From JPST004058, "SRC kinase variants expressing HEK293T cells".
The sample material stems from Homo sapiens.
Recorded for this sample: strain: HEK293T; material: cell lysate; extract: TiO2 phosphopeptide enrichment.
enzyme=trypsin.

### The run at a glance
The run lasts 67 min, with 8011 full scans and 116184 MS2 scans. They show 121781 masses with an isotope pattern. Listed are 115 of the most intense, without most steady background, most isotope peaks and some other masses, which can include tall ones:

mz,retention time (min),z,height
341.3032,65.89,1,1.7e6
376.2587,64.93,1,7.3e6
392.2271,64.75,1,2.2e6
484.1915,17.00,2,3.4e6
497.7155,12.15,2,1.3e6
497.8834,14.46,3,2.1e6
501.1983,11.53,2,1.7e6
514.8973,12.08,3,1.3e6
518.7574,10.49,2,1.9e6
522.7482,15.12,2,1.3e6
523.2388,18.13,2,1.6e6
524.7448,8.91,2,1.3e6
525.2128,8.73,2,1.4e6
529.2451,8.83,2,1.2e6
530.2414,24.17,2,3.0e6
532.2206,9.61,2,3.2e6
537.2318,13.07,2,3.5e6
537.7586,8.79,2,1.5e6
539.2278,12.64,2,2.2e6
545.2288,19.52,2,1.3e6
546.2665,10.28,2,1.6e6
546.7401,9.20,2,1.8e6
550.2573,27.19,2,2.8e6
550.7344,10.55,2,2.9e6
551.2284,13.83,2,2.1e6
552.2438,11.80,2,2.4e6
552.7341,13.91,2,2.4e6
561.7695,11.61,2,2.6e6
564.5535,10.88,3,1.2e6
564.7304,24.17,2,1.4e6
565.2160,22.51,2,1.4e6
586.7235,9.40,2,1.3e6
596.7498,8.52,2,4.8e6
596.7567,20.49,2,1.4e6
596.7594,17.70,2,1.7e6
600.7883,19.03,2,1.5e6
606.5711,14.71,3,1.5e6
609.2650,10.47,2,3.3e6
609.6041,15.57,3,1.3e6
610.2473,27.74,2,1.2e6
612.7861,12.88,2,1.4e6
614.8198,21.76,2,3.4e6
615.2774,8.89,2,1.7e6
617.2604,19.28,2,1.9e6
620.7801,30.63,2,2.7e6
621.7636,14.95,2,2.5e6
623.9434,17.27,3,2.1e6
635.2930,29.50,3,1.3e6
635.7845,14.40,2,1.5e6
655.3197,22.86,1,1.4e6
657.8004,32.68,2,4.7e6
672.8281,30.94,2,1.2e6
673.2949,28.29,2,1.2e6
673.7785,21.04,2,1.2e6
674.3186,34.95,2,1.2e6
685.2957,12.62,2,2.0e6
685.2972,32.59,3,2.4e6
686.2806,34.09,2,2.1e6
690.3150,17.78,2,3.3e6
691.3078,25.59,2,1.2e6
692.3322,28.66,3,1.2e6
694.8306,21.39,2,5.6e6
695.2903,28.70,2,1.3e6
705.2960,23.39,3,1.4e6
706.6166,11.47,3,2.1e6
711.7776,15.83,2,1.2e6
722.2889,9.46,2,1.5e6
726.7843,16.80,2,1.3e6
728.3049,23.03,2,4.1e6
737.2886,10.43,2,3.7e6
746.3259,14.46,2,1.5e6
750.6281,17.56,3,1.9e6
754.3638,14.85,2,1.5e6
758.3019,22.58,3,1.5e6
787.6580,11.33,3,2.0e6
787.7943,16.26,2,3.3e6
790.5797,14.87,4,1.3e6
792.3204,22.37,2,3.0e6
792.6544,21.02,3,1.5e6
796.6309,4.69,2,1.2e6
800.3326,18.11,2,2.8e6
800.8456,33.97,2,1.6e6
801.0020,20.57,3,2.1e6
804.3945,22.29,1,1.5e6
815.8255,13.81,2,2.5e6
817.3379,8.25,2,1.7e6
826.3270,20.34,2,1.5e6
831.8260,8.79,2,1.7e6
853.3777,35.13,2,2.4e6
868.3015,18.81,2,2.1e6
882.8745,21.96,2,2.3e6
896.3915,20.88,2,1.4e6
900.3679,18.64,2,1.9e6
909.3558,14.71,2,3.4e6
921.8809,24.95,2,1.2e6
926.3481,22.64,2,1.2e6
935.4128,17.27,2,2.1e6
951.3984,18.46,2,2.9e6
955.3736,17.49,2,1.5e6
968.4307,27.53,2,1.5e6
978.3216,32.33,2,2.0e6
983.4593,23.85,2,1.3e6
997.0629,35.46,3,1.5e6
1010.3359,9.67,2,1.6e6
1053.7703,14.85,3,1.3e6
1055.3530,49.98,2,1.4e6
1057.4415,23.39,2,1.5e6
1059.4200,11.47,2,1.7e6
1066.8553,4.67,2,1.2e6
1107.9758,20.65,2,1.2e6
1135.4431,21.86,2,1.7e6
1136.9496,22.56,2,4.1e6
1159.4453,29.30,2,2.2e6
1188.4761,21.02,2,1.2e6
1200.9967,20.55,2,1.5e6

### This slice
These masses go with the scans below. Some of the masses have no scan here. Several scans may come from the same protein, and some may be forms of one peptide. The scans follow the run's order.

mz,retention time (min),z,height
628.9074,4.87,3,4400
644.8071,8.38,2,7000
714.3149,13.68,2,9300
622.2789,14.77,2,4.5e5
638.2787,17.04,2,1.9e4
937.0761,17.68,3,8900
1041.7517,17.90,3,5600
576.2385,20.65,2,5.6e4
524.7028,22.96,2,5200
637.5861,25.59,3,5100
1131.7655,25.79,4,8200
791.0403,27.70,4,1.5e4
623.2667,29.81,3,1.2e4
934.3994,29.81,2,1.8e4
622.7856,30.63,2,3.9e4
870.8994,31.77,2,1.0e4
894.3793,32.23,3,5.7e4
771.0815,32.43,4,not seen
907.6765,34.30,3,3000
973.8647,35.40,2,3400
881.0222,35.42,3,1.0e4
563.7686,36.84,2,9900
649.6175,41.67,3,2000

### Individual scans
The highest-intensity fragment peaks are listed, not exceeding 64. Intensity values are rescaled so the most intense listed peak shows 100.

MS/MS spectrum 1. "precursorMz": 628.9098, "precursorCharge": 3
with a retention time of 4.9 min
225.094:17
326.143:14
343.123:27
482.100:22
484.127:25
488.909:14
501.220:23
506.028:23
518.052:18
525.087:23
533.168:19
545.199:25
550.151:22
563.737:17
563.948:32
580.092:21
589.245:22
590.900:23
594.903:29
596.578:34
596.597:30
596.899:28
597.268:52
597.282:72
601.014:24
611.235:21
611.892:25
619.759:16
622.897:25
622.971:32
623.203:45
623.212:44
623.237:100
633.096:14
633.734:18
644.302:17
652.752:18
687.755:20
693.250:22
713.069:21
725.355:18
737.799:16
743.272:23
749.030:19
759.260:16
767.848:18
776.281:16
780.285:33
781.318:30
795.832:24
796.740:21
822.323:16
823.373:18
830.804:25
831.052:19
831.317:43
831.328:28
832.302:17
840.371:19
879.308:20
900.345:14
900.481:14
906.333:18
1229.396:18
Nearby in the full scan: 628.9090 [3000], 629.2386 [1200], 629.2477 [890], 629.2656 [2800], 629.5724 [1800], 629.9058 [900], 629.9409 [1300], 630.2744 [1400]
Proposed sequence: SHTGEKPY(ph)EC(cam)DHC(cam)GK (probable, 90%)
Matched peaks: 501.22 (y4) | 776.28 (y6) | 623.20 (y9++) | 780.29 (y12++) | 830.80 (y13++) | 225.09 (b2) | 326.14 (b3) | 759.26 (y6-NH3) | 622.90 (precursor-H2O+++) | 623.24 (precursor-NH3+++)

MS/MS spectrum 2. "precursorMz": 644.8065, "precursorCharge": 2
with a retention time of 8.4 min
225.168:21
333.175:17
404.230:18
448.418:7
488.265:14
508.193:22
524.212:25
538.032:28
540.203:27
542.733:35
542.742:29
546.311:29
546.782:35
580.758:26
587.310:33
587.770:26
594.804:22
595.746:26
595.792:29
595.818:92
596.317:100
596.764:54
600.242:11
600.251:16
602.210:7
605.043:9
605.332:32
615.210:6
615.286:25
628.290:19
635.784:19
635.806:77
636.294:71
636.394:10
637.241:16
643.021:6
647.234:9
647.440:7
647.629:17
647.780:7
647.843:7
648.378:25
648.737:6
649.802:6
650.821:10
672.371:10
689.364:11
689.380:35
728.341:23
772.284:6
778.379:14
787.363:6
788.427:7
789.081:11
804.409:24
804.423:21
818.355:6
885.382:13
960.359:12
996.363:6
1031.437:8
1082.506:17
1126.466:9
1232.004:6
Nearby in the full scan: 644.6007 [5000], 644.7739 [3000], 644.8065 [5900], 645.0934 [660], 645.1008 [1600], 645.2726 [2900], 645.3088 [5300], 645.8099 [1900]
Proposed sequence: KIY(ph)DREQTR (confident, 99%)
Matched peaks: 404.23 (y3) | 689.36 (y5) | 804.41 (y6) | 524.21 (y7++) | 580.76 (y8++) | 600.24 (b4) | 885.38 (b6) | 787.36 (y6-NH3) | 595.82 (precursor-H3PO4++) | 635.81 (precursor-H2O++) | 636.29 (precursor-NH3++) | 596.32 (precursor-H3PO4++ isotope)

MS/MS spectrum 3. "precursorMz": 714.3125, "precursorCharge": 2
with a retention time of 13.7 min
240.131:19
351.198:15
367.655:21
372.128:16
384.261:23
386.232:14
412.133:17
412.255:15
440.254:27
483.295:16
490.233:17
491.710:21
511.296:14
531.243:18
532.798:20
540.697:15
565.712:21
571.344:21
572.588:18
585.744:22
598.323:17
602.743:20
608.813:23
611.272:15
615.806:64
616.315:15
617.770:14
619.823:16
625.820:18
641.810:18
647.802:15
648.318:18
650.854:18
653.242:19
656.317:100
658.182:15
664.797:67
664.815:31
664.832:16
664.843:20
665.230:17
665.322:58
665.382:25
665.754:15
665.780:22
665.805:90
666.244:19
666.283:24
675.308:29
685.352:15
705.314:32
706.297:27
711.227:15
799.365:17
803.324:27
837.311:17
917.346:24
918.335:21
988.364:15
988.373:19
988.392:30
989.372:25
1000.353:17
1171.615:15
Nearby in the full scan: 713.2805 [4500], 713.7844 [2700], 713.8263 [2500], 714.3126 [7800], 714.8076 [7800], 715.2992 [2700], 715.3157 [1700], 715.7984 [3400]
Proposed sequence: PAASIASGGSNSS(ph)NK (unlikely, 35%); PAASIASGGSNS(ph)SNK (unlikely, 35%); PAASIASGGS(ph)NSSNK (unlikely, 25%)
Matched peaks for the leading candidate: 917.35 (y9) | 988.37 (y10) | 665.78 (y14++) | 240.13 (b3) | 440.25 (b5) | 511.30 (b6) | 598.32 (b7) | 531.24 (y5-H3PO4) | 675.31 (y7-H3PO4) | 585.74 (y12-H2O++) | 412.26 (a5) | 483.30 (a6) | 665.32 (precursor-H3PO4++) | 705.31 (precursor-H2O++) | 666.28 (y14++ isotope)

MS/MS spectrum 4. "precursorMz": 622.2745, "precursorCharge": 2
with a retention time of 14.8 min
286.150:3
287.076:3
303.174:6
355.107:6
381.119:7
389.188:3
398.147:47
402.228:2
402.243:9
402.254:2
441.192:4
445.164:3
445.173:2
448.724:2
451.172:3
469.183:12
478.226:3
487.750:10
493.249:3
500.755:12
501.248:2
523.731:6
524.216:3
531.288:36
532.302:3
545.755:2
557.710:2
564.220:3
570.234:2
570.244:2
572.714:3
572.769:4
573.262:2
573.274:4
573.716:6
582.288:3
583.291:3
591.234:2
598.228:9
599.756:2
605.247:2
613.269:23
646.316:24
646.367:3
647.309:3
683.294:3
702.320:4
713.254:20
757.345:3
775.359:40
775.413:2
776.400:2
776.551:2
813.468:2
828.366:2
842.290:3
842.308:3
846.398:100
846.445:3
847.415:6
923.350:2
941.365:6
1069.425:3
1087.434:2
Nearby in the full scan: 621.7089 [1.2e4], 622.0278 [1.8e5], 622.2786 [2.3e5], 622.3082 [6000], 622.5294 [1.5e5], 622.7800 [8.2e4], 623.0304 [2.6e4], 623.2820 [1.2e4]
Proposed sequence: no reliable match

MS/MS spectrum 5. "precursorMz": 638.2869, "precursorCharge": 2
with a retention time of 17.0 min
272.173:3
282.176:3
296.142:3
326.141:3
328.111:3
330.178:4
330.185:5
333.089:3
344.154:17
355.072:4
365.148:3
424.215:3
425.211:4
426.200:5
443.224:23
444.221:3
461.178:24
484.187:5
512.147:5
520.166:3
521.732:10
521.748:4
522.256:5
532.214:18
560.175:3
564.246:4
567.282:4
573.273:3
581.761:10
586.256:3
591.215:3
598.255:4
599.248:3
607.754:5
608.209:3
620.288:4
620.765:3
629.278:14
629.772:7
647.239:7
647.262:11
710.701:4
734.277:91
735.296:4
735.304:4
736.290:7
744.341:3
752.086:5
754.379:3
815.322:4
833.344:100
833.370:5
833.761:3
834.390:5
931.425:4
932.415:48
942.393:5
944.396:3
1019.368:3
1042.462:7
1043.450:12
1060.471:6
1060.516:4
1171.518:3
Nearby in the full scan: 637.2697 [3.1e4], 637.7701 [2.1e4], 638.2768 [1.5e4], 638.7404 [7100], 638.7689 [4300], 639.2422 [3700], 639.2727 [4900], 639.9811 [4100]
Proposed sequence: NTQVVSDAAY(ph)K (confident, 99%)
Matched peaks: 461.18 (y3) | 532.21 (y4) | 647.24 (y5) | 734.28 (y6) | 833.34 (y7) | 932.42 (y8) | 1060.47 (y9) | 344.15 (b3) | 443.22 (b4) | 744.34 (b7) | 815.32 (y7-H2O) | 1042.46 (y9-H2O) | 1043.45 (y9-NH3) | 521.73 (y9-H2O++) | 326.14 (b3-H2O) | 425.21 (b4-H2O) | 426.20 (b4-NH3) | 629.28 (precursor-H2O++) | 629.77 (precursor-NH3++)

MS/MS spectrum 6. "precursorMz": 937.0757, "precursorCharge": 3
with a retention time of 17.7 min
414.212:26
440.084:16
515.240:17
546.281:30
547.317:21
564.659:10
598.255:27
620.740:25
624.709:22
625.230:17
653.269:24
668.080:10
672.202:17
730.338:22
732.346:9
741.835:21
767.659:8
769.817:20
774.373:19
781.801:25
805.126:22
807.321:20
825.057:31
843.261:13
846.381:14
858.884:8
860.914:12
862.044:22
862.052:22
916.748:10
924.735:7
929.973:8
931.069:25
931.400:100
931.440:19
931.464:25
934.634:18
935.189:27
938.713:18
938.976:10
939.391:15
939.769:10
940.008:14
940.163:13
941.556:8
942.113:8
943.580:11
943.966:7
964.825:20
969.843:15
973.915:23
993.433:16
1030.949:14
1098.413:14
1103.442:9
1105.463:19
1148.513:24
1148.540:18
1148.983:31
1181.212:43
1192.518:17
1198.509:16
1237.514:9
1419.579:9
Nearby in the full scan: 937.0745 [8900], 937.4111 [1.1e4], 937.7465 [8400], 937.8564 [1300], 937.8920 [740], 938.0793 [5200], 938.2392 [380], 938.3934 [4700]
Proposed sequence: LDGQTPHDERQDSINAY(ph)NEPNSTK (probable, 90%)
Matched peaks: 546.28 (y5) | 1103.44 (y9) | 1030.95 (y17++) | 1198.51 (y20++) | 515.24 (b5) | 993.43 (b9) | 846.38 (b8-H2O) | 931.07 (precursor-H2O+++) | 931.40 (precursor-NH3+++) | 414.21 (internal ERQ)

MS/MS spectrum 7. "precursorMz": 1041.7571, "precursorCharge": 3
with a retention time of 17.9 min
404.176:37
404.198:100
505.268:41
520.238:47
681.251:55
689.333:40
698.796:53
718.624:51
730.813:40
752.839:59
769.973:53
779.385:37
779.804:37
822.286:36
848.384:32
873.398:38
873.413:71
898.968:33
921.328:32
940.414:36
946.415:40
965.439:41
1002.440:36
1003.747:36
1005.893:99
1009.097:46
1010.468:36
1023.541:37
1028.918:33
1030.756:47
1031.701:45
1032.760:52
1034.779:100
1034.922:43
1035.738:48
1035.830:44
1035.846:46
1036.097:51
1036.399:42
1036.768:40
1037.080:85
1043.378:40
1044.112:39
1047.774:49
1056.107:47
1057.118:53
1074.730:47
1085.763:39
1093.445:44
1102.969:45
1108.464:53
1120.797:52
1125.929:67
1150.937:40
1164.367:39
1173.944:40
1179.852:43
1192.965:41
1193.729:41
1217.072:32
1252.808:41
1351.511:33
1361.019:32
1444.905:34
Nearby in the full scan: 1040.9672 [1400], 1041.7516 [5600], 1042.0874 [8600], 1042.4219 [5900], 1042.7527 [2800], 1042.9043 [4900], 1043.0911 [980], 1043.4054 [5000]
Proposed sequence: HSSNSSSGPVSSSSATQSSSSDVDS(ph)DATPC(cam)K (unlikely, 10%); HSSNSSSGPVSSSSATQSS(ph)SSDVDSDATPC(cam)K (unlikely, 10%); HSSNSSSGPVSSSSATQS(ph)SSSDVDSDATPC(cam)K (unlikely, 5%); HSSNSSSGPVSSSSATQSSSS(ph)DVDSDATPC(cam)K (unlikely, 5%); another sequence or form (likely, 70%)
Matched peaks for the leading candidate: 404.20 (y3) | 681.25 (y12++) | 940.41 (b10) | 730.81 (b16++) | 1351.51 (b28-H2O++) | 1009.10 (precursor-H3PO4+++) | 1035.74 (precursor-H2O+++)

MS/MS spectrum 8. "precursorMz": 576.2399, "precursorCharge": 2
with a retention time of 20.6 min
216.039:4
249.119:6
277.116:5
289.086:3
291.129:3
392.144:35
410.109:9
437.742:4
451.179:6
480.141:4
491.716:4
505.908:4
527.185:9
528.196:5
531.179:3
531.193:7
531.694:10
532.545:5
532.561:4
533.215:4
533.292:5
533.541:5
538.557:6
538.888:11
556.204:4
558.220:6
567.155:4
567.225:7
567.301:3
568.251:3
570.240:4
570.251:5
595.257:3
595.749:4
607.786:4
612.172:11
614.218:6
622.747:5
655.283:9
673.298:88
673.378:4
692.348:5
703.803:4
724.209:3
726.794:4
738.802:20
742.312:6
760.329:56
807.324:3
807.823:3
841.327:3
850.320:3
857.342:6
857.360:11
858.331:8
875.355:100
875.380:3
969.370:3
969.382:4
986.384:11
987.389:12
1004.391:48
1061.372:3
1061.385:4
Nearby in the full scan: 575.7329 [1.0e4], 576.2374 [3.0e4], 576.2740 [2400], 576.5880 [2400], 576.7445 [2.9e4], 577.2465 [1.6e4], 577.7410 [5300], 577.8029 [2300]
Proposed sequence: FEDSPSY(ph)VK (confident, 99%)
Matched peaks: 673.30 (y5) | 760.33 (y6) | 875.36 (y7) | 1004.39 (y8) | 277.12 (b2) | 392.14 (b3) | 655.28 (y5-H2O) | 742.31 (y6-H2O) | 857.34 (y7-H2O) | 858.33 (y7-NH3) | 986.38 (y8-H2O) | 987.39 (y8-NH3) | 558.22 (b5-H2O) | 249.12 (a2) | 567.23 (precursor-H2O++) | 527.19 (internal PSY(ph)V) | 216.04 (immonium Y(ph))

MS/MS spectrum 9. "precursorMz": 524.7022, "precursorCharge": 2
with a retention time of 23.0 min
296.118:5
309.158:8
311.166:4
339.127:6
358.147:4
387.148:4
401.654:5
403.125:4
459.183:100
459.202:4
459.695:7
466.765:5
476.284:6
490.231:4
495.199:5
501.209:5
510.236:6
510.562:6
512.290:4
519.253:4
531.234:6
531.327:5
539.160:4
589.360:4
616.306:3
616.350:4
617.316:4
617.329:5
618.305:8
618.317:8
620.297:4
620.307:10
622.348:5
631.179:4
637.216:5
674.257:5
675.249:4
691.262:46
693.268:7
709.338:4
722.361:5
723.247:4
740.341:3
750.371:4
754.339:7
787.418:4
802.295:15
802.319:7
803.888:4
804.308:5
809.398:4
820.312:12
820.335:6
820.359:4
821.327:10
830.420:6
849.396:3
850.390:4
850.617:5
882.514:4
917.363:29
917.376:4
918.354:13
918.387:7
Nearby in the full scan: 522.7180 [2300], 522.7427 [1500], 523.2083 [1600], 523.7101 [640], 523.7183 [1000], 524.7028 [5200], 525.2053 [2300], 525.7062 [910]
Proposed sequence: MPEC(cam)Y(ph)IR (probable, 95%)
Matched peaks: 531.23 (y3) | 691.26 (y4) | 820.31 (y5) | 917.36 (y6) | 459.18 (y6++) | 358.15 (b3) | 802.30 (y5-H2O) | 401.65 (y5-H2O++)

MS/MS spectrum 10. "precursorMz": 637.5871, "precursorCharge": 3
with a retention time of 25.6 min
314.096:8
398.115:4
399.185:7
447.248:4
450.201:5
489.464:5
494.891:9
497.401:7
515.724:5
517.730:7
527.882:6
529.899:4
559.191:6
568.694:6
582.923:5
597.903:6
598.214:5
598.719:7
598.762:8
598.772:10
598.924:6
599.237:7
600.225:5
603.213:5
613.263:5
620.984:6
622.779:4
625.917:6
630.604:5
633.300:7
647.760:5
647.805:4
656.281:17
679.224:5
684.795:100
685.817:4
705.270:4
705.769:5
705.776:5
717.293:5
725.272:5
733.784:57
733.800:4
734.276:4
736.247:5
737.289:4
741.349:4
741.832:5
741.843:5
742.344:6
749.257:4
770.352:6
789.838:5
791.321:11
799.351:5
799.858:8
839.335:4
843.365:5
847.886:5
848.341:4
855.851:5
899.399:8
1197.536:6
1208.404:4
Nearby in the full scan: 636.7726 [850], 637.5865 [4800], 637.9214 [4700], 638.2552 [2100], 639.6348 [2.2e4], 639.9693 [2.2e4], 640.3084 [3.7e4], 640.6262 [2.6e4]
Proposed sequence: ESDLGDVS(ph)EEHGEWNK (confident, 99%)
Matched peaks: 633.30 (y5) | 770.35 (y6) | 899.40 (y7) | 450.20 (y7++) | 598.21 (y9++) | 647.76 (y10++) | 705.27 (y11++) | 733.78 (y12++) | 598.77 (y10-H3PO4++) | 656.28 (y11-H3PO4++) | 684.80 (y12-H3PO4++) | 725.27 (y12-NH3++) | 741.35 (y13-H3PO4++) | 839.34 (y14-NH3++) | 314.10 (b3-H2O) | 599.24 (b6-H2O) | 705.77 (y11++ isotope) | 705.78 (y11++ isotope)

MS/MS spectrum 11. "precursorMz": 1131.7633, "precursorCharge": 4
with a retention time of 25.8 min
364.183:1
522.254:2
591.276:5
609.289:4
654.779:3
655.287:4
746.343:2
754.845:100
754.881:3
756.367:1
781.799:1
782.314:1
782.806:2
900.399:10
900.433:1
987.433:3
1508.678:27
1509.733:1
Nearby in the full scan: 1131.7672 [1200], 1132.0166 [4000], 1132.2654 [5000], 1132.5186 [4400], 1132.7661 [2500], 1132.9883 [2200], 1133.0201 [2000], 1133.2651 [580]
Proposed sequence: no reliable match

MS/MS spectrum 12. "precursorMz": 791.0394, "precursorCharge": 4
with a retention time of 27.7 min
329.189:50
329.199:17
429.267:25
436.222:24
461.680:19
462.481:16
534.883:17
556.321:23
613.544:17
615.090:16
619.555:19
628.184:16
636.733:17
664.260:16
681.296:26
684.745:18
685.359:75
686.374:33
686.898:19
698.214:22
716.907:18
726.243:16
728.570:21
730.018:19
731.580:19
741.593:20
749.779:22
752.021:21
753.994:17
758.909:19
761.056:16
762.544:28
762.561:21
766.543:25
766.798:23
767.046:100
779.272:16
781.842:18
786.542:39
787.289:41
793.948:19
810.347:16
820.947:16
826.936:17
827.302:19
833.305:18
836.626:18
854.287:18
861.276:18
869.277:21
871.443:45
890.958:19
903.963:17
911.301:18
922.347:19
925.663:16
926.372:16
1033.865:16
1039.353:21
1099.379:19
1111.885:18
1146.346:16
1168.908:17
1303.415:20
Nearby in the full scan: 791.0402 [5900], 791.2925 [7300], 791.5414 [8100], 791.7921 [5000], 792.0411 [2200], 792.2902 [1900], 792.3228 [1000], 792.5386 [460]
Proposed sequence: none found

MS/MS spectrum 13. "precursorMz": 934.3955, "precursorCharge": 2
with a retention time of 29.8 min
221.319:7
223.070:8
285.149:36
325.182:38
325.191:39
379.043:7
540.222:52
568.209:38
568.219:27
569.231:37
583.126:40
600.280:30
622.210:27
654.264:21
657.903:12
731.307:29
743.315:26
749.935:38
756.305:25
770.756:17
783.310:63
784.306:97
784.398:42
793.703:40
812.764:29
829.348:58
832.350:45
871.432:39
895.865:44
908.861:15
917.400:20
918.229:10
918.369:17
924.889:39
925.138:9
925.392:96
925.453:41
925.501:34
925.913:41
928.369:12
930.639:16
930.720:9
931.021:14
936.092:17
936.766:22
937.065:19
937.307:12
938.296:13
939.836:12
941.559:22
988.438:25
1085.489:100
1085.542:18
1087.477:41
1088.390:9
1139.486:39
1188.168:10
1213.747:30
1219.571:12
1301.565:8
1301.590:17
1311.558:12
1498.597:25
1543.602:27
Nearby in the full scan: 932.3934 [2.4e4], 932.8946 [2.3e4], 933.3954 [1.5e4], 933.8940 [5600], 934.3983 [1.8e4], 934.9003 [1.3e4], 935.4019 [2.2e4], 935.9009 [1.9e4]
Proposed sequence: NPIY(ph)SQPAWMNDSHK (confident, 99%)
Matched peaks: 600.28 (y5) | 731.31 (y6) | 917.40 (y7) | 988.44 (y8) | 1085.49 (y9) | 1543.60 (y12) | 325.19 (b3) | 568.22 (b4) | 783.31 (b6) | 540.22 (a4) | 925.39 (precursor-H2O++)

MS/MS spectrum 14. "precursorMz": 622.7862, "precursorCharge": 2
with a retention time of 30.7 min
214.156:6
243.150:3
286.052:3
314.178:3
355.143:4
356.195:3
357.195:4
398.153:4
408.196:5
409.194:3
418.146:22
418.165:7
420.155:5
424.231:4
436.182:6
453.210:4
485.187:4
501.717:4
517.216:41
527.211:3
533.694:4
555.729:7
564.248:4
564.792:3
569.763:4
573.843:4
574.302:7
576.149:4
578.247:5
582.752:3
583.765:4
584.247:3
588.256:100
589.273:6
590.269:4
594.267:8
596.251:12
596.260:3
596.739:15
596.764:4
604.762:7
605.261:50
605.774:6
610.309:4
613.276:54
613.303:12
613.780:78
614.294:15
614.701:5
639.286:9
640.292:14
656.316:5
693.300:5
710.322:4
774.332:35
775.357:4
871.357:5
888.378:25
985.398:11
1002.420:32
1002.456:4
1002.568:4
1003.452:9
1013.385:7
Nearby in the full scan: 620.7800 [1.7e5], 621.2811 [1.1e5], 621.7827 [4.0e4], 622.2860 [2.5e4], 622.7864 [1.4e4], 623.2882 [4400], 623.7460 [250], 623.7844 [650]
Proposed sequence: QLNNWAVY(ph)R with an M+1 precursor (probable, 90%)
Matched peaks: 418.15 (y2) | 517.22 (y3) | 588.26 (y4) | 774.33 (y5) | 888.38 (y6) | 1002.42 (y7) | 501.72 (y7++) | 356.20 (b3) | 656.32 (b5) | 871.36 (y6-NH3) | 436.18 (y6-NH3++) | 985.40 (y7-NH3) | 453.21 (b4-NH3) | 639.29 (b5-NH3) | 710.32 (b6-NH3) | 214.16 (a2) | 613.28 (precursor-H2O++) | 613.78 (precursor-NH3++) | 357.20 (internal WAV) | 640.29 (b5-NH3 isotope)

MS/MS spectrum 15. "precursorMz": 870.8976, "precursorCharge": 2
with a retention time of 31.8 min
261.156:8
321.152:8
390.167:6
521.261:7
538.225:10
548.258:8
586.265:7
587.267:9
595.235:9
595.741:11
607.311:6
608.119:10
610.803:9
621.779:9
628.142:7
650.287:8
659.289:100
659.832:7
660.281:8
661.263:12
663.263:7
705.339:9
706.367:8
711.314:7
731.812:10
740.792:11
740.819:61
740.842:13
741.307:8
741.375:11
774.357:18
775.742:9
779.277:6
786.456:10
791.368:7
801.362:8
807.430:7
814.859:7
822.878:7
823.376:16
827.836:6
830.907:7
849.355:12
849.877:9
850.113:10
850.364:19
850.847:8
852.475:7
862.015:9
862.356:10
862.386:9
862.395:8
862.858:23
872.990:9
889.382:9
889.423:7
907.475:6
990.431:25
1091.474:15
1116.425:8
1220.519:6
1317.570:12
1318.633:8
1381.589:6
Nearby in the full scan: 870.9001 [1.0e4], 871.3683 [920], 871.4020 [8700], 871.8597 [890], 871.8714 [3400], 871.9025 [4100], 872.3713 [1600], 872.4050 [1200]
Proposed sequence: IFYPETTDIY(ph)DRK (confident, 99%)
Matched peaks: 661.26 (y4) | 774.36 (y5) | 889.38 (y6) | 990.43 (y7) | 1091.47 (y8) | 1220.52 (y9) | 1317.57 (y10) | 659.29 (y10++) | 740.82 (y11++) | 261.16 (b2) | 650.29 (y10-H2O++) | 731.81 (y11-H2O++) | 862.39 (precursor-NH3++) | 390.17 (internal YPE)

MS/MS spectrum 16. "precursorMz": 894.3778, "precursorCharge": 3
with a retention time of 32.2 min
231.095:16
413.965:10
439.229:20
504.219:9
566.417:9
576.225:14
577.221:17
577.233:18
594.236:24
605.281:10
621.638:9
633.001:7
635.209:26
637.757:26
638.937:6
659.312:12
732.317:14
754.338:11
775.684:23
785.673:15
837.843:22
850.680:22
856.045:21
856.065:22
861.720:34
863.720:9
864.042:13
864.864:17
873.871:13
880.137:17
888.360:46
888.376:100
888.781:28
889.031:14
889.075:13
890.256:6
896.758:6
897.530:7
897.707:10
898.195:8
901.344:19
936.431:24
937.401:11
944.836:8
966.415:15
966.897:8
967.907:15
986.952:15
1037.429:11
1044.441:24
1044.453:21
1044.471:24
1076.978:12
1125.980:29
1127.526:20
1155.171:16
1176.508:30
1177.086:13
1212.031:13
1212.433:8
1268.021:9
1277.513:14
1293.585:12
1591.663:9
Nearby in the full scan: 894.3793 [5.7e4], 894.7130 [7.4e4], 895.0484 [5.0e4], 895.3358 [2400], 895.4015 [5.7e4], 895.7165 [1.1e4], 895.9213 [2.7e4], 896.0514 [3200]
Proposed sequence: EEATYGVWAERDS(ph)DDERPSFGGK (likely, 70%); EEATYGVWAERDSDDERPS(ph)FGGK (unlikely, 20%)
Matched peaks for the leading candidate: 439.23 (y8++) | 637.76 (y11++) | 837.84 (y14++) | 966.42 (y16++) | 1044.44 (y18++) | 1125.98 (y19++) | 1176.51 (y20++) | 1212.03 (y21++) | 594.24 (b5) | 1268.02 (b22++) | 864.86 (y15-NH3++) | 1076.98 (y19-H3PO4++) | 1127.53 (y20-H3PO4++) | 576.23 (b5-H2O) | 732.32 (b7-H2O) | 1591.66 (b14-H3PO4) | 231.10 (a2) | 861.72 (precursor-H3PO4+++) | 888.38 (precursor-H2O+++)

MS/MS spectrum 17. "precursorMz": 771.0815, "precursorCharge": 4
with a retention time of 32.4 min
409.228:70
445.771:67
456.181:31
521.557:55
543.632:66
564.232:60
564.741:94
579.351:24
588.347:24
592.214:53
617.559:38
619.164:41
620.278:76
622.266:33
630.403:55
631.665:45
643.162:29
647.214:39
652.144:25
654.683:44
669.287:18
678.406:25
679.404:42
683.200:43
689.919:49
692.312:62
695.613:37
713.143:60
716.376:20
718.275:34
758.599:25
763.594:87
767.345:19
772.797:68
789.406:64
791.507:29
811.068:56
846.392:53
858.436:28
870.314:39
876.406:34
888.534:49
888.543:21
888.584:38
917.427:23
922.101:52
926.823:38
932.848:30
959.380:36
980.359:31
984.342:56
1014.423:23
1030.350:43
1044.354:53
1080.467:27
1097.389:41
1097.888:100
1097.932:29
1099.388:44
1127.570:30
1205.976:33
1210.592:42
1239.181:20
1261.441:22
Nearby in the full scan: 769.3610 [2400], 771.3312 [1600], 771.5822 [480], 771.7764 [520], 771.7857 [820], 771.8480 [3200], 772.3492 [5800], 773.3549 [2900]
Proposed sequence: VNNPDHSTY(ph)HDFDDDDPEPLVAVPHR (possible, 60%); another sequence or form (possible, 40%)
Matched peaks: 409.23 (y3) | 678.41 (y6) | 888.54 (y8) | 926.82 (b15++) | 984.34 (b16++) | 1097.39 (b18++) | 1097.89 (b18++ isotope)

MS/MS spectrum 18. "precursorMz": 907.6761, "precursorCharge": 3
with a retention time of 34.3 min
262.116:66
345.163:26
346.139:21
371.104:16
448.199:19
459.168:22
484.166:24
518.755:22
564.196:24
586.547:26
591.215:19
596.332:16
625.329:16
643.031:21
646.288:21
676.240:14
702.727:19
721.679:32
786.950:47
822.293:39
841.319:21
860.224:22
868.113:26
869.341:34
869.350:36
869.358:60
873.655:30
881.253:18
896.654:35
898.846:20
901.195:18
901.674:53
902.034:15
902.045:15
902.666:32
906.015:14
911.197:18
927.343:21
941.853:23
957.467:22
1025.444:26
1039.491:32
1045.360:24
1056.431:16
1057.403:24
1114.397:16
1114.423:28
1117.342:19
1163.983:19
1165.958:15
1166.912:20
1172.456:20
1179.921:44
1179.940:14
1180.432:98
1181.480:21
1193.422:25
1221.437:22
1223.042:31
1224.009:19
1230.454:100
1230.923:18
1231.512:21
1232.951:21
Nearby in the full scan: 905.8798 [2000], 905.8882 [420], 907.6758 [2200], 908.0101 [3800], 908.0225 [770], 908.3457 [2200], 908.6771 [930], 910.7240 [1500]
Proposed sequence: NFTMDTESS(ph)VY(ph)NFEGEDYREK (possible, 45%); NFTMDTES(ph)SVY(ph)NFEGEDYREK (unlikely, 20%); NFTMDTESSVY(ph)NFEGEDY(ph)REK (unlikely, 15%); another sequence or form (unlikely, 20%)
Matched peaks for the leading candidate: 1025.44 (y8) | 941.85 (y14++) | 1114.40 (y17++) | 1179.92 (y18++) | 786.95 (y18+++) | 1230.45 (y19++) | 262.12 (b2) | 1221.44 (y19-H2O++) | 346.14 (b3-NH3) | 591.22 (b5-H2O) | 822.29 (b7-NH3) | 901.67 (precursor-H2O+++) | 1180.43 (y18++ isotope)

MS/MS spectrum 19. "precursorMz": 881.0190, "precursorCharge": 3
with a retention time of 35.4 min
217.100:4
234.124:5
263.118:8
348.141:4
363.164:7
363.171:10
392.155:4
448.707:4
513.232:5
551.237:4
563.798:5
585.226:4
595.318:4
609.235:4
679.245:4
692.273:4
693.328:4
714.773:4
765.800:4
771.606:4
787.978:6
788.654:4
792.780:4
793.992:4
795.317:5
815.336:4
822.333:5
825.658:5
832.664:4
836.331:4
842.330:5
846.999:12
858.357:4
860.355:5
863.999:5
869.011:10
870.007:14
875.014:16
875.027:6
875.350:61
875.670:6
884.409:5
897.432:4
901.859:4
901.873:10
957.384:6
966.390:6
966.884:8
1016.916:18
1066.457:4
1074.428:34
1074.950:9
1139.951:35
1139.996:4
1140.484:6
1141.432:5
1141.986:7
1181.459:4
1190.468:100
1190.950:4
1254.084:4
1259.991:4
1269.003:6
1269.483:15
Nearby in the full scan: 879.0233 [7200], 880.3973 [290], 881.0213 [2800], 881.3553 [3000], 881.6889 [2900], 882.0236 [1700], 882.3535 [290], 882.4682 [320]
Proposed sequence: NFTMDTESSVY(ph)NFEGEDYREK (confident, 99%)
Matched peaks: 595.32 (y4) | 448.71 (y7++) | 513.23 (y8++) | 858.36 (y13++) | 901.87 (y14++) | 966.39 (y15++) | 1016.92 (y16++) | 1074.43 (y17++) | 1139.95 (y18++) | 1190.47 (y19++) | 363.16 (b3) | 609.24 (b5) | 693.33 (y5-NH3) | 957.38 (y15-H2O++) | 1181.46 (y19-H2O++) | 692.27 (b6-H2O) | 234.12 (a2) | 875.01 (precursor-H2O+++) | 875.35 (precursor-NH3+++) | 966.88 (y15++ isotope)

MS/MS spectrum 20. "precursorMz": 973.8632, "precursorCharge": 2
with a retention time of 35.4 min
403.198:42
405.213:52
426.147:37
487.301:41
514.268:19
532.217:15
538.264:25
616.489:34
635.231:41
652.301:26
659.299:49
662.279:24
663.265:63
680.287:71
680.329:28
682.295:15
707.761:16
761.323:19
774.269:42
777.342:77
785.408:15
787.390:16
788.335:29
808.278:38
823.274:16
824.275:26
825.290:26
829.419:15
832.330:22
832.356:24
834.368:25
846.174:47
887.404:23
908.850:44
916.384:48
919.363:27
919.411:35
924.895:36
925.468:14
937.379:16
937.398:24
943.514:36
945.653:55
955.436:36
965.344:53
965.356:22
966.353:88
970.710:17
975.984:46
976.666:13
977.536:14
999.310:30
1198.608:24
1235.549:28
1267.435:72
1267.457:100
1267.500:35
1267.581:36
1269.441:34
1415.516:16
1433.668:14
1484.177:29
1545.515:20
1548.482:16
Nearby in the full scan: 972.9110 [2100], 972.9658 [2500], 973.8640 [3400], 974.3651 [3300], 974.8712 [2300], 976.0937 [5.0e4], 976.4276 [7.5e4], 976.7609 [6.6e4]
Proposed sequence: MNGVMFPGNS(ph)PSY(ph)TER (possible, 55%); MNGVMFPGNS(ph)PS(ph)YTER (unlikely, 30%); MNGVMFPGNS(ph)PSYT(ph)ER (unlikely, 5%)
Matched peaks for the leading candidate: 405.21 (y3) | 832.33 (y6) | 999.31 (y7) | 1267.44 (y10) | 707.76 (y11++) | 680.29 (b6) | 777.34 (b7) | 834.37 (b8) | 662.28 (b6-H2O) | 663.27 (b6-NH3) | 652.30 (a6) | 965.36 (precursor-NH3++)

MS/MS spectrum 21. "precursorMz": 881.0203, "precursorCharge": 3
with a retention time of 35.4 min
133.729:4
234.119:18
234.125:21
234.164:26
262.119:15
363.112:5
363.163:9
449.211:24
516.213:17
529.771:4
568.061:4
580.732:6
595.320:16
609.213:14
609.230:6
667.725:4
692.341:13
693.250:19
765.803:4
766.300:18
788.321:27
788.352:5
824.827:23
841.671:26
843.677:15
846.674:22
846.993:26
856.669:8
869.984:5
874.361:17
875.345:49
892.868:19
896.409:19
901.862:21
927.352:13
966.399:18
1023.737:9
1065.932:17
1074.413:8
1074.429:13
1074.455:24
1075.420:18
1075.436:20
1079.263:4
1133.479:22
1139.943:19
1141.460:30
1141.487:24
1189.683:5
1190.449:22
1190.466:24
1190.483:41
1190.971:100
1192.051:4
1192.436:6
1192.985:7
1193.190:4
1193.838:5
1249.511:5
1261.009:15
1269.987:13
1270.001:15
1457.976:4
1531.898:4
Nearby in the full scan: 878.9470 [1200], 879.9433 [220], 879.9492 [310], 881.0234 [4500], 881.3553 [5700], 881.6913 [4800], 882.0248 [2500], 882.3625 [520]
The same precursor as scan 19 and at about the same time. Recurring here: scan 19's b3, b5, y4, y14++, y15++, y17++, y18++ and y19++.
Proposed sequence: NFTMDTESSVY(ph)NFEGEDYREK (probable, 85%); another sequence or form (unlikely, 15%)
Matched peaks: 595.32 (y4) | 896.41 (y7) | 901.86 (y14++) | 966.40 (y15++) | 1074.43 (y17++) | 1139.94 (y18++) | 1190.47 (y19++) | 262.12 (b2) | 363.16 (b3) | 609.23 (b5) | 692.34 (y5-H2O) | 892.87 (y14-H2O++) | 1065.93 (y17-NH3++) | 693.25 (b6-NH3) | 234.13 (a2) | 875.35 (precursor-NH3+++) | 449.21 (internal YRE)

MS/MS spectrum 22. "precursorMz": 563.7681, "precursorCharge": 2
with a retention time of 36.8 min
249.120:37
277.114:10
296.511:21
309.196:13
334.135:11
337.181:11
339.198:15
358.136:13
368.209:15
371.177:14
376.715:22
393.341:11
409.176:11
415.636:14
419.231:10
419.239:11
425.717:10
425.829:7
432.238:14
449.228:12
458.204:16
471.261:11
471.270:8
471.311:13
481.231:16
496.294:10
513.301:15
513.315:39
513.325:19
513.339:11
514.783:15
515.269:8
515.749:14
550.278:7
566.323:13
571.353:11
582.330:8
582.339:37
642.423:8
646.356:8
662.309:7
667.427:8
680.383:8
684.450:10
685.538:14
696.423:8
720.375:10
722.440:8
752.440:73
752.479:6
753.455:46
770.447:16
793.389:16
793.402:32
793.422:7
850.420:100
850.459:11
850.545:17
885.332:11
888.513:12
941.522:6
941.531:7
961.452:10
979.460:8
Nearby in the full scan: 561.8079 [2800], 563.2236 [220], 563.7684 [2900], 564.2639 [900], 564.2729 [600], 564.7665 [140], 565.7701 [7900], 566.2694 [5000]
Proposed sequence: FEGLS(ph)PLQR (confident, 99%)
Matched peaks: 513.32 (y4) | 793.40 (y6) | 850.42 (y7) | 425.72 (y7++) | 979.46 (y8) | 277.11 (b2) | 334.14 (b3) | 496.29 (y4-NH3) | 582.34 (y5-H3PO4) | 662.31 (y5-H2O) | 752.44 (y7-H3PO4) | 961.45 (y8-H2O) | 481.23 (y8-H2O++) | 249.12 (a2) | 514.78 (precursor-H3PO4++)

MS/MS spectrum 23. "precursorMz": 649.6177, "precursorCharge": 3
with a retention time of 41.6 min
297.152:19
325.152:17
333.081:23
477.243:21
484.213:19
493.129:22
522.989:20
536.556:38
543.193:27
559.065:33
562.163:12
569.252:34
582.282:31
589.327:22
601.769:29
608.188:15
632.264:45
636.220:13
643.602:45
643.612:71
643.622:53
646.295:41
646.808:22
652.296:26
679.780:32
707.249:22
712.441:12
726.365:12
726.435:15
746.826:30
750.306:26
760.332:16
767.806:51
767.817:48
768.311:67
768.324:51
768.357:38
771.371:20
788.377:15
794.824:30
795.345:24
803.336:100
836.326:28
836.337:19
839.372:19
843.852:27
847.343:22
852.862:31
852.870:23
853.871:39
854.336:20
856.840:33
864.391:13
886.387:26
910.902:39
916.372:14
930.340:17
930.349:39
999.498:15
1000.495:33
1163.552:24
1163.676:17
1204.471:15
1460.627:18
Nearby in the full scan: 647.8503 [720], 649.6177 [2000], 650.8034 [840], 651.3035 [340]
Proposed sequence: QNVAY(ph)EYLC(cam)HLEEAK (likely, 80%); QNVAYEY(ph)LC(cam)HLEEAK (unlikely, 20%)
Matched peaks for the leading candidate: 589.33 (y5) | 726.37 (y6) | 999.50 (y8) | 646.30 (y10++) | 767.82 (y11++) | 803.34 (y12++) | 852.87 (y13++) | 794.82 (y12-NH3++) | 843.85 (y13-H2O++) | 325.15 (b3-NH3) | 930.34 (b7-H2O) | 856.84 (b13-NH3++) | 643.61 (precursor-H2O+++) | 768.31 (y11++ isotope) | 768.32 (y11++ isotope)

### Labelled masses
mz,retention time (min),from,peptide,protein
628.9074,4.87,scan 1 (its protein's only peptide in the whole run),SHTGEKPY(ph)EC(cam)DHC(cam)GK,ZNF177 (or a close relative) (rests on one peptide)
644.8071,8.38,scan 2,KIY(ph)DREQTR,IQGAP1
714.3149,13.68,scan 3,PAASIASGGSNSS(ph)NK (site uncertain),SMARCA5
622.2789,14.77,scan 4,unlabelled,-
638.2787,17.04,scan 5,NTQVVSDAAY(ph)K,NEBL
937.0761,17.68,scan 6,LDGQTPHDERQDSINAY(ph)NEPNSTK,SMARCA5
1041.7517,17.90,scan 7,HSSNSSSGPVSSSSATQSSSSDVDS(ph)DATPC(cam)K (only a guess),"TENT4B (or a close relative), if the peptide is right"
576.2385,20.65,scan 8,FEDSPSY(ph)VK,SMARCA5
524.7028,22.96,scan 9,MPEC(cam)Y(ph)IR,LSM4
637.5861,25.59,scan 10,ESDLGDVS(ph)EEHGEWNK,CEP97
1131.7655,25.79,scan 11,unlabelled,-
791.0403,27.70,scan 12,unlabelled,-
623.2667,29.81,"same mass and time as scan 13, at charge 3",NPIY(ph)SQPAWMNDSHK,TUT7
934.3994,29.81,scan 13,NPIY(ph)SQPAWMNDSHK,TUT7
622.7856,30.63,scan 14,QLNNWAVY(ph)R with an M+1 precursor,SMCHD1
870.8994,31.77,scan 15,IFYPETTDIY(ph)DRK,IQGAP1
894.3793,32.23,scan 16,EEATYGVWAERDS(ph)DDERPSFGGK (site uncertain),TFIP11
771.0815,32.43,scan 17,VNNPDHSTY(ph)HDFDDDDPEPLVAVPHR (uncertain),"MAP4K3, if the peptide is right"
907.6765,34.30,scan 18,NFTMDTESS(ph)VY(ph)NFEGEDYREK (only a guess),"SMARCA5, if the peptide is right"
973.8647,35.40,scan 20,MNGVMFPGNS(ph)PSY(ph)TER (site uncertain),PPP4R2
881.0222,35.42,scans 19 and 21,NFTMDTESSVY(ph)NFEGEDYREK,SMARCA5
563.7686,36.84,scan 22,FEGLS(ph)PLQR,BOLA1
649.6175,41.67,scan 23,QNVAY(ph)EYLC(cam)HLEEAK (site uncertain),IQGAP1

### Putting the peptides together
- Scans 2, 15 and 23: 3 peptides of Ras GTPase-activating-like protein IQGAP1 (IQGAP1, P46940). These scans cover residues 37-51, 94-102 and 131-143 of its 1657 residues.
- Scans 3, 6, 8, 19 and 21: 4 peptides of SWI/SNF-related matrix-associated actin-dependent regulator of chromatin subfamily A member 5 (SMARCA5, O60264). These scans cover residues 20-34, 168-176, 529-552 and 702-722 of its 1052 residues. Scan 18 may belong here too.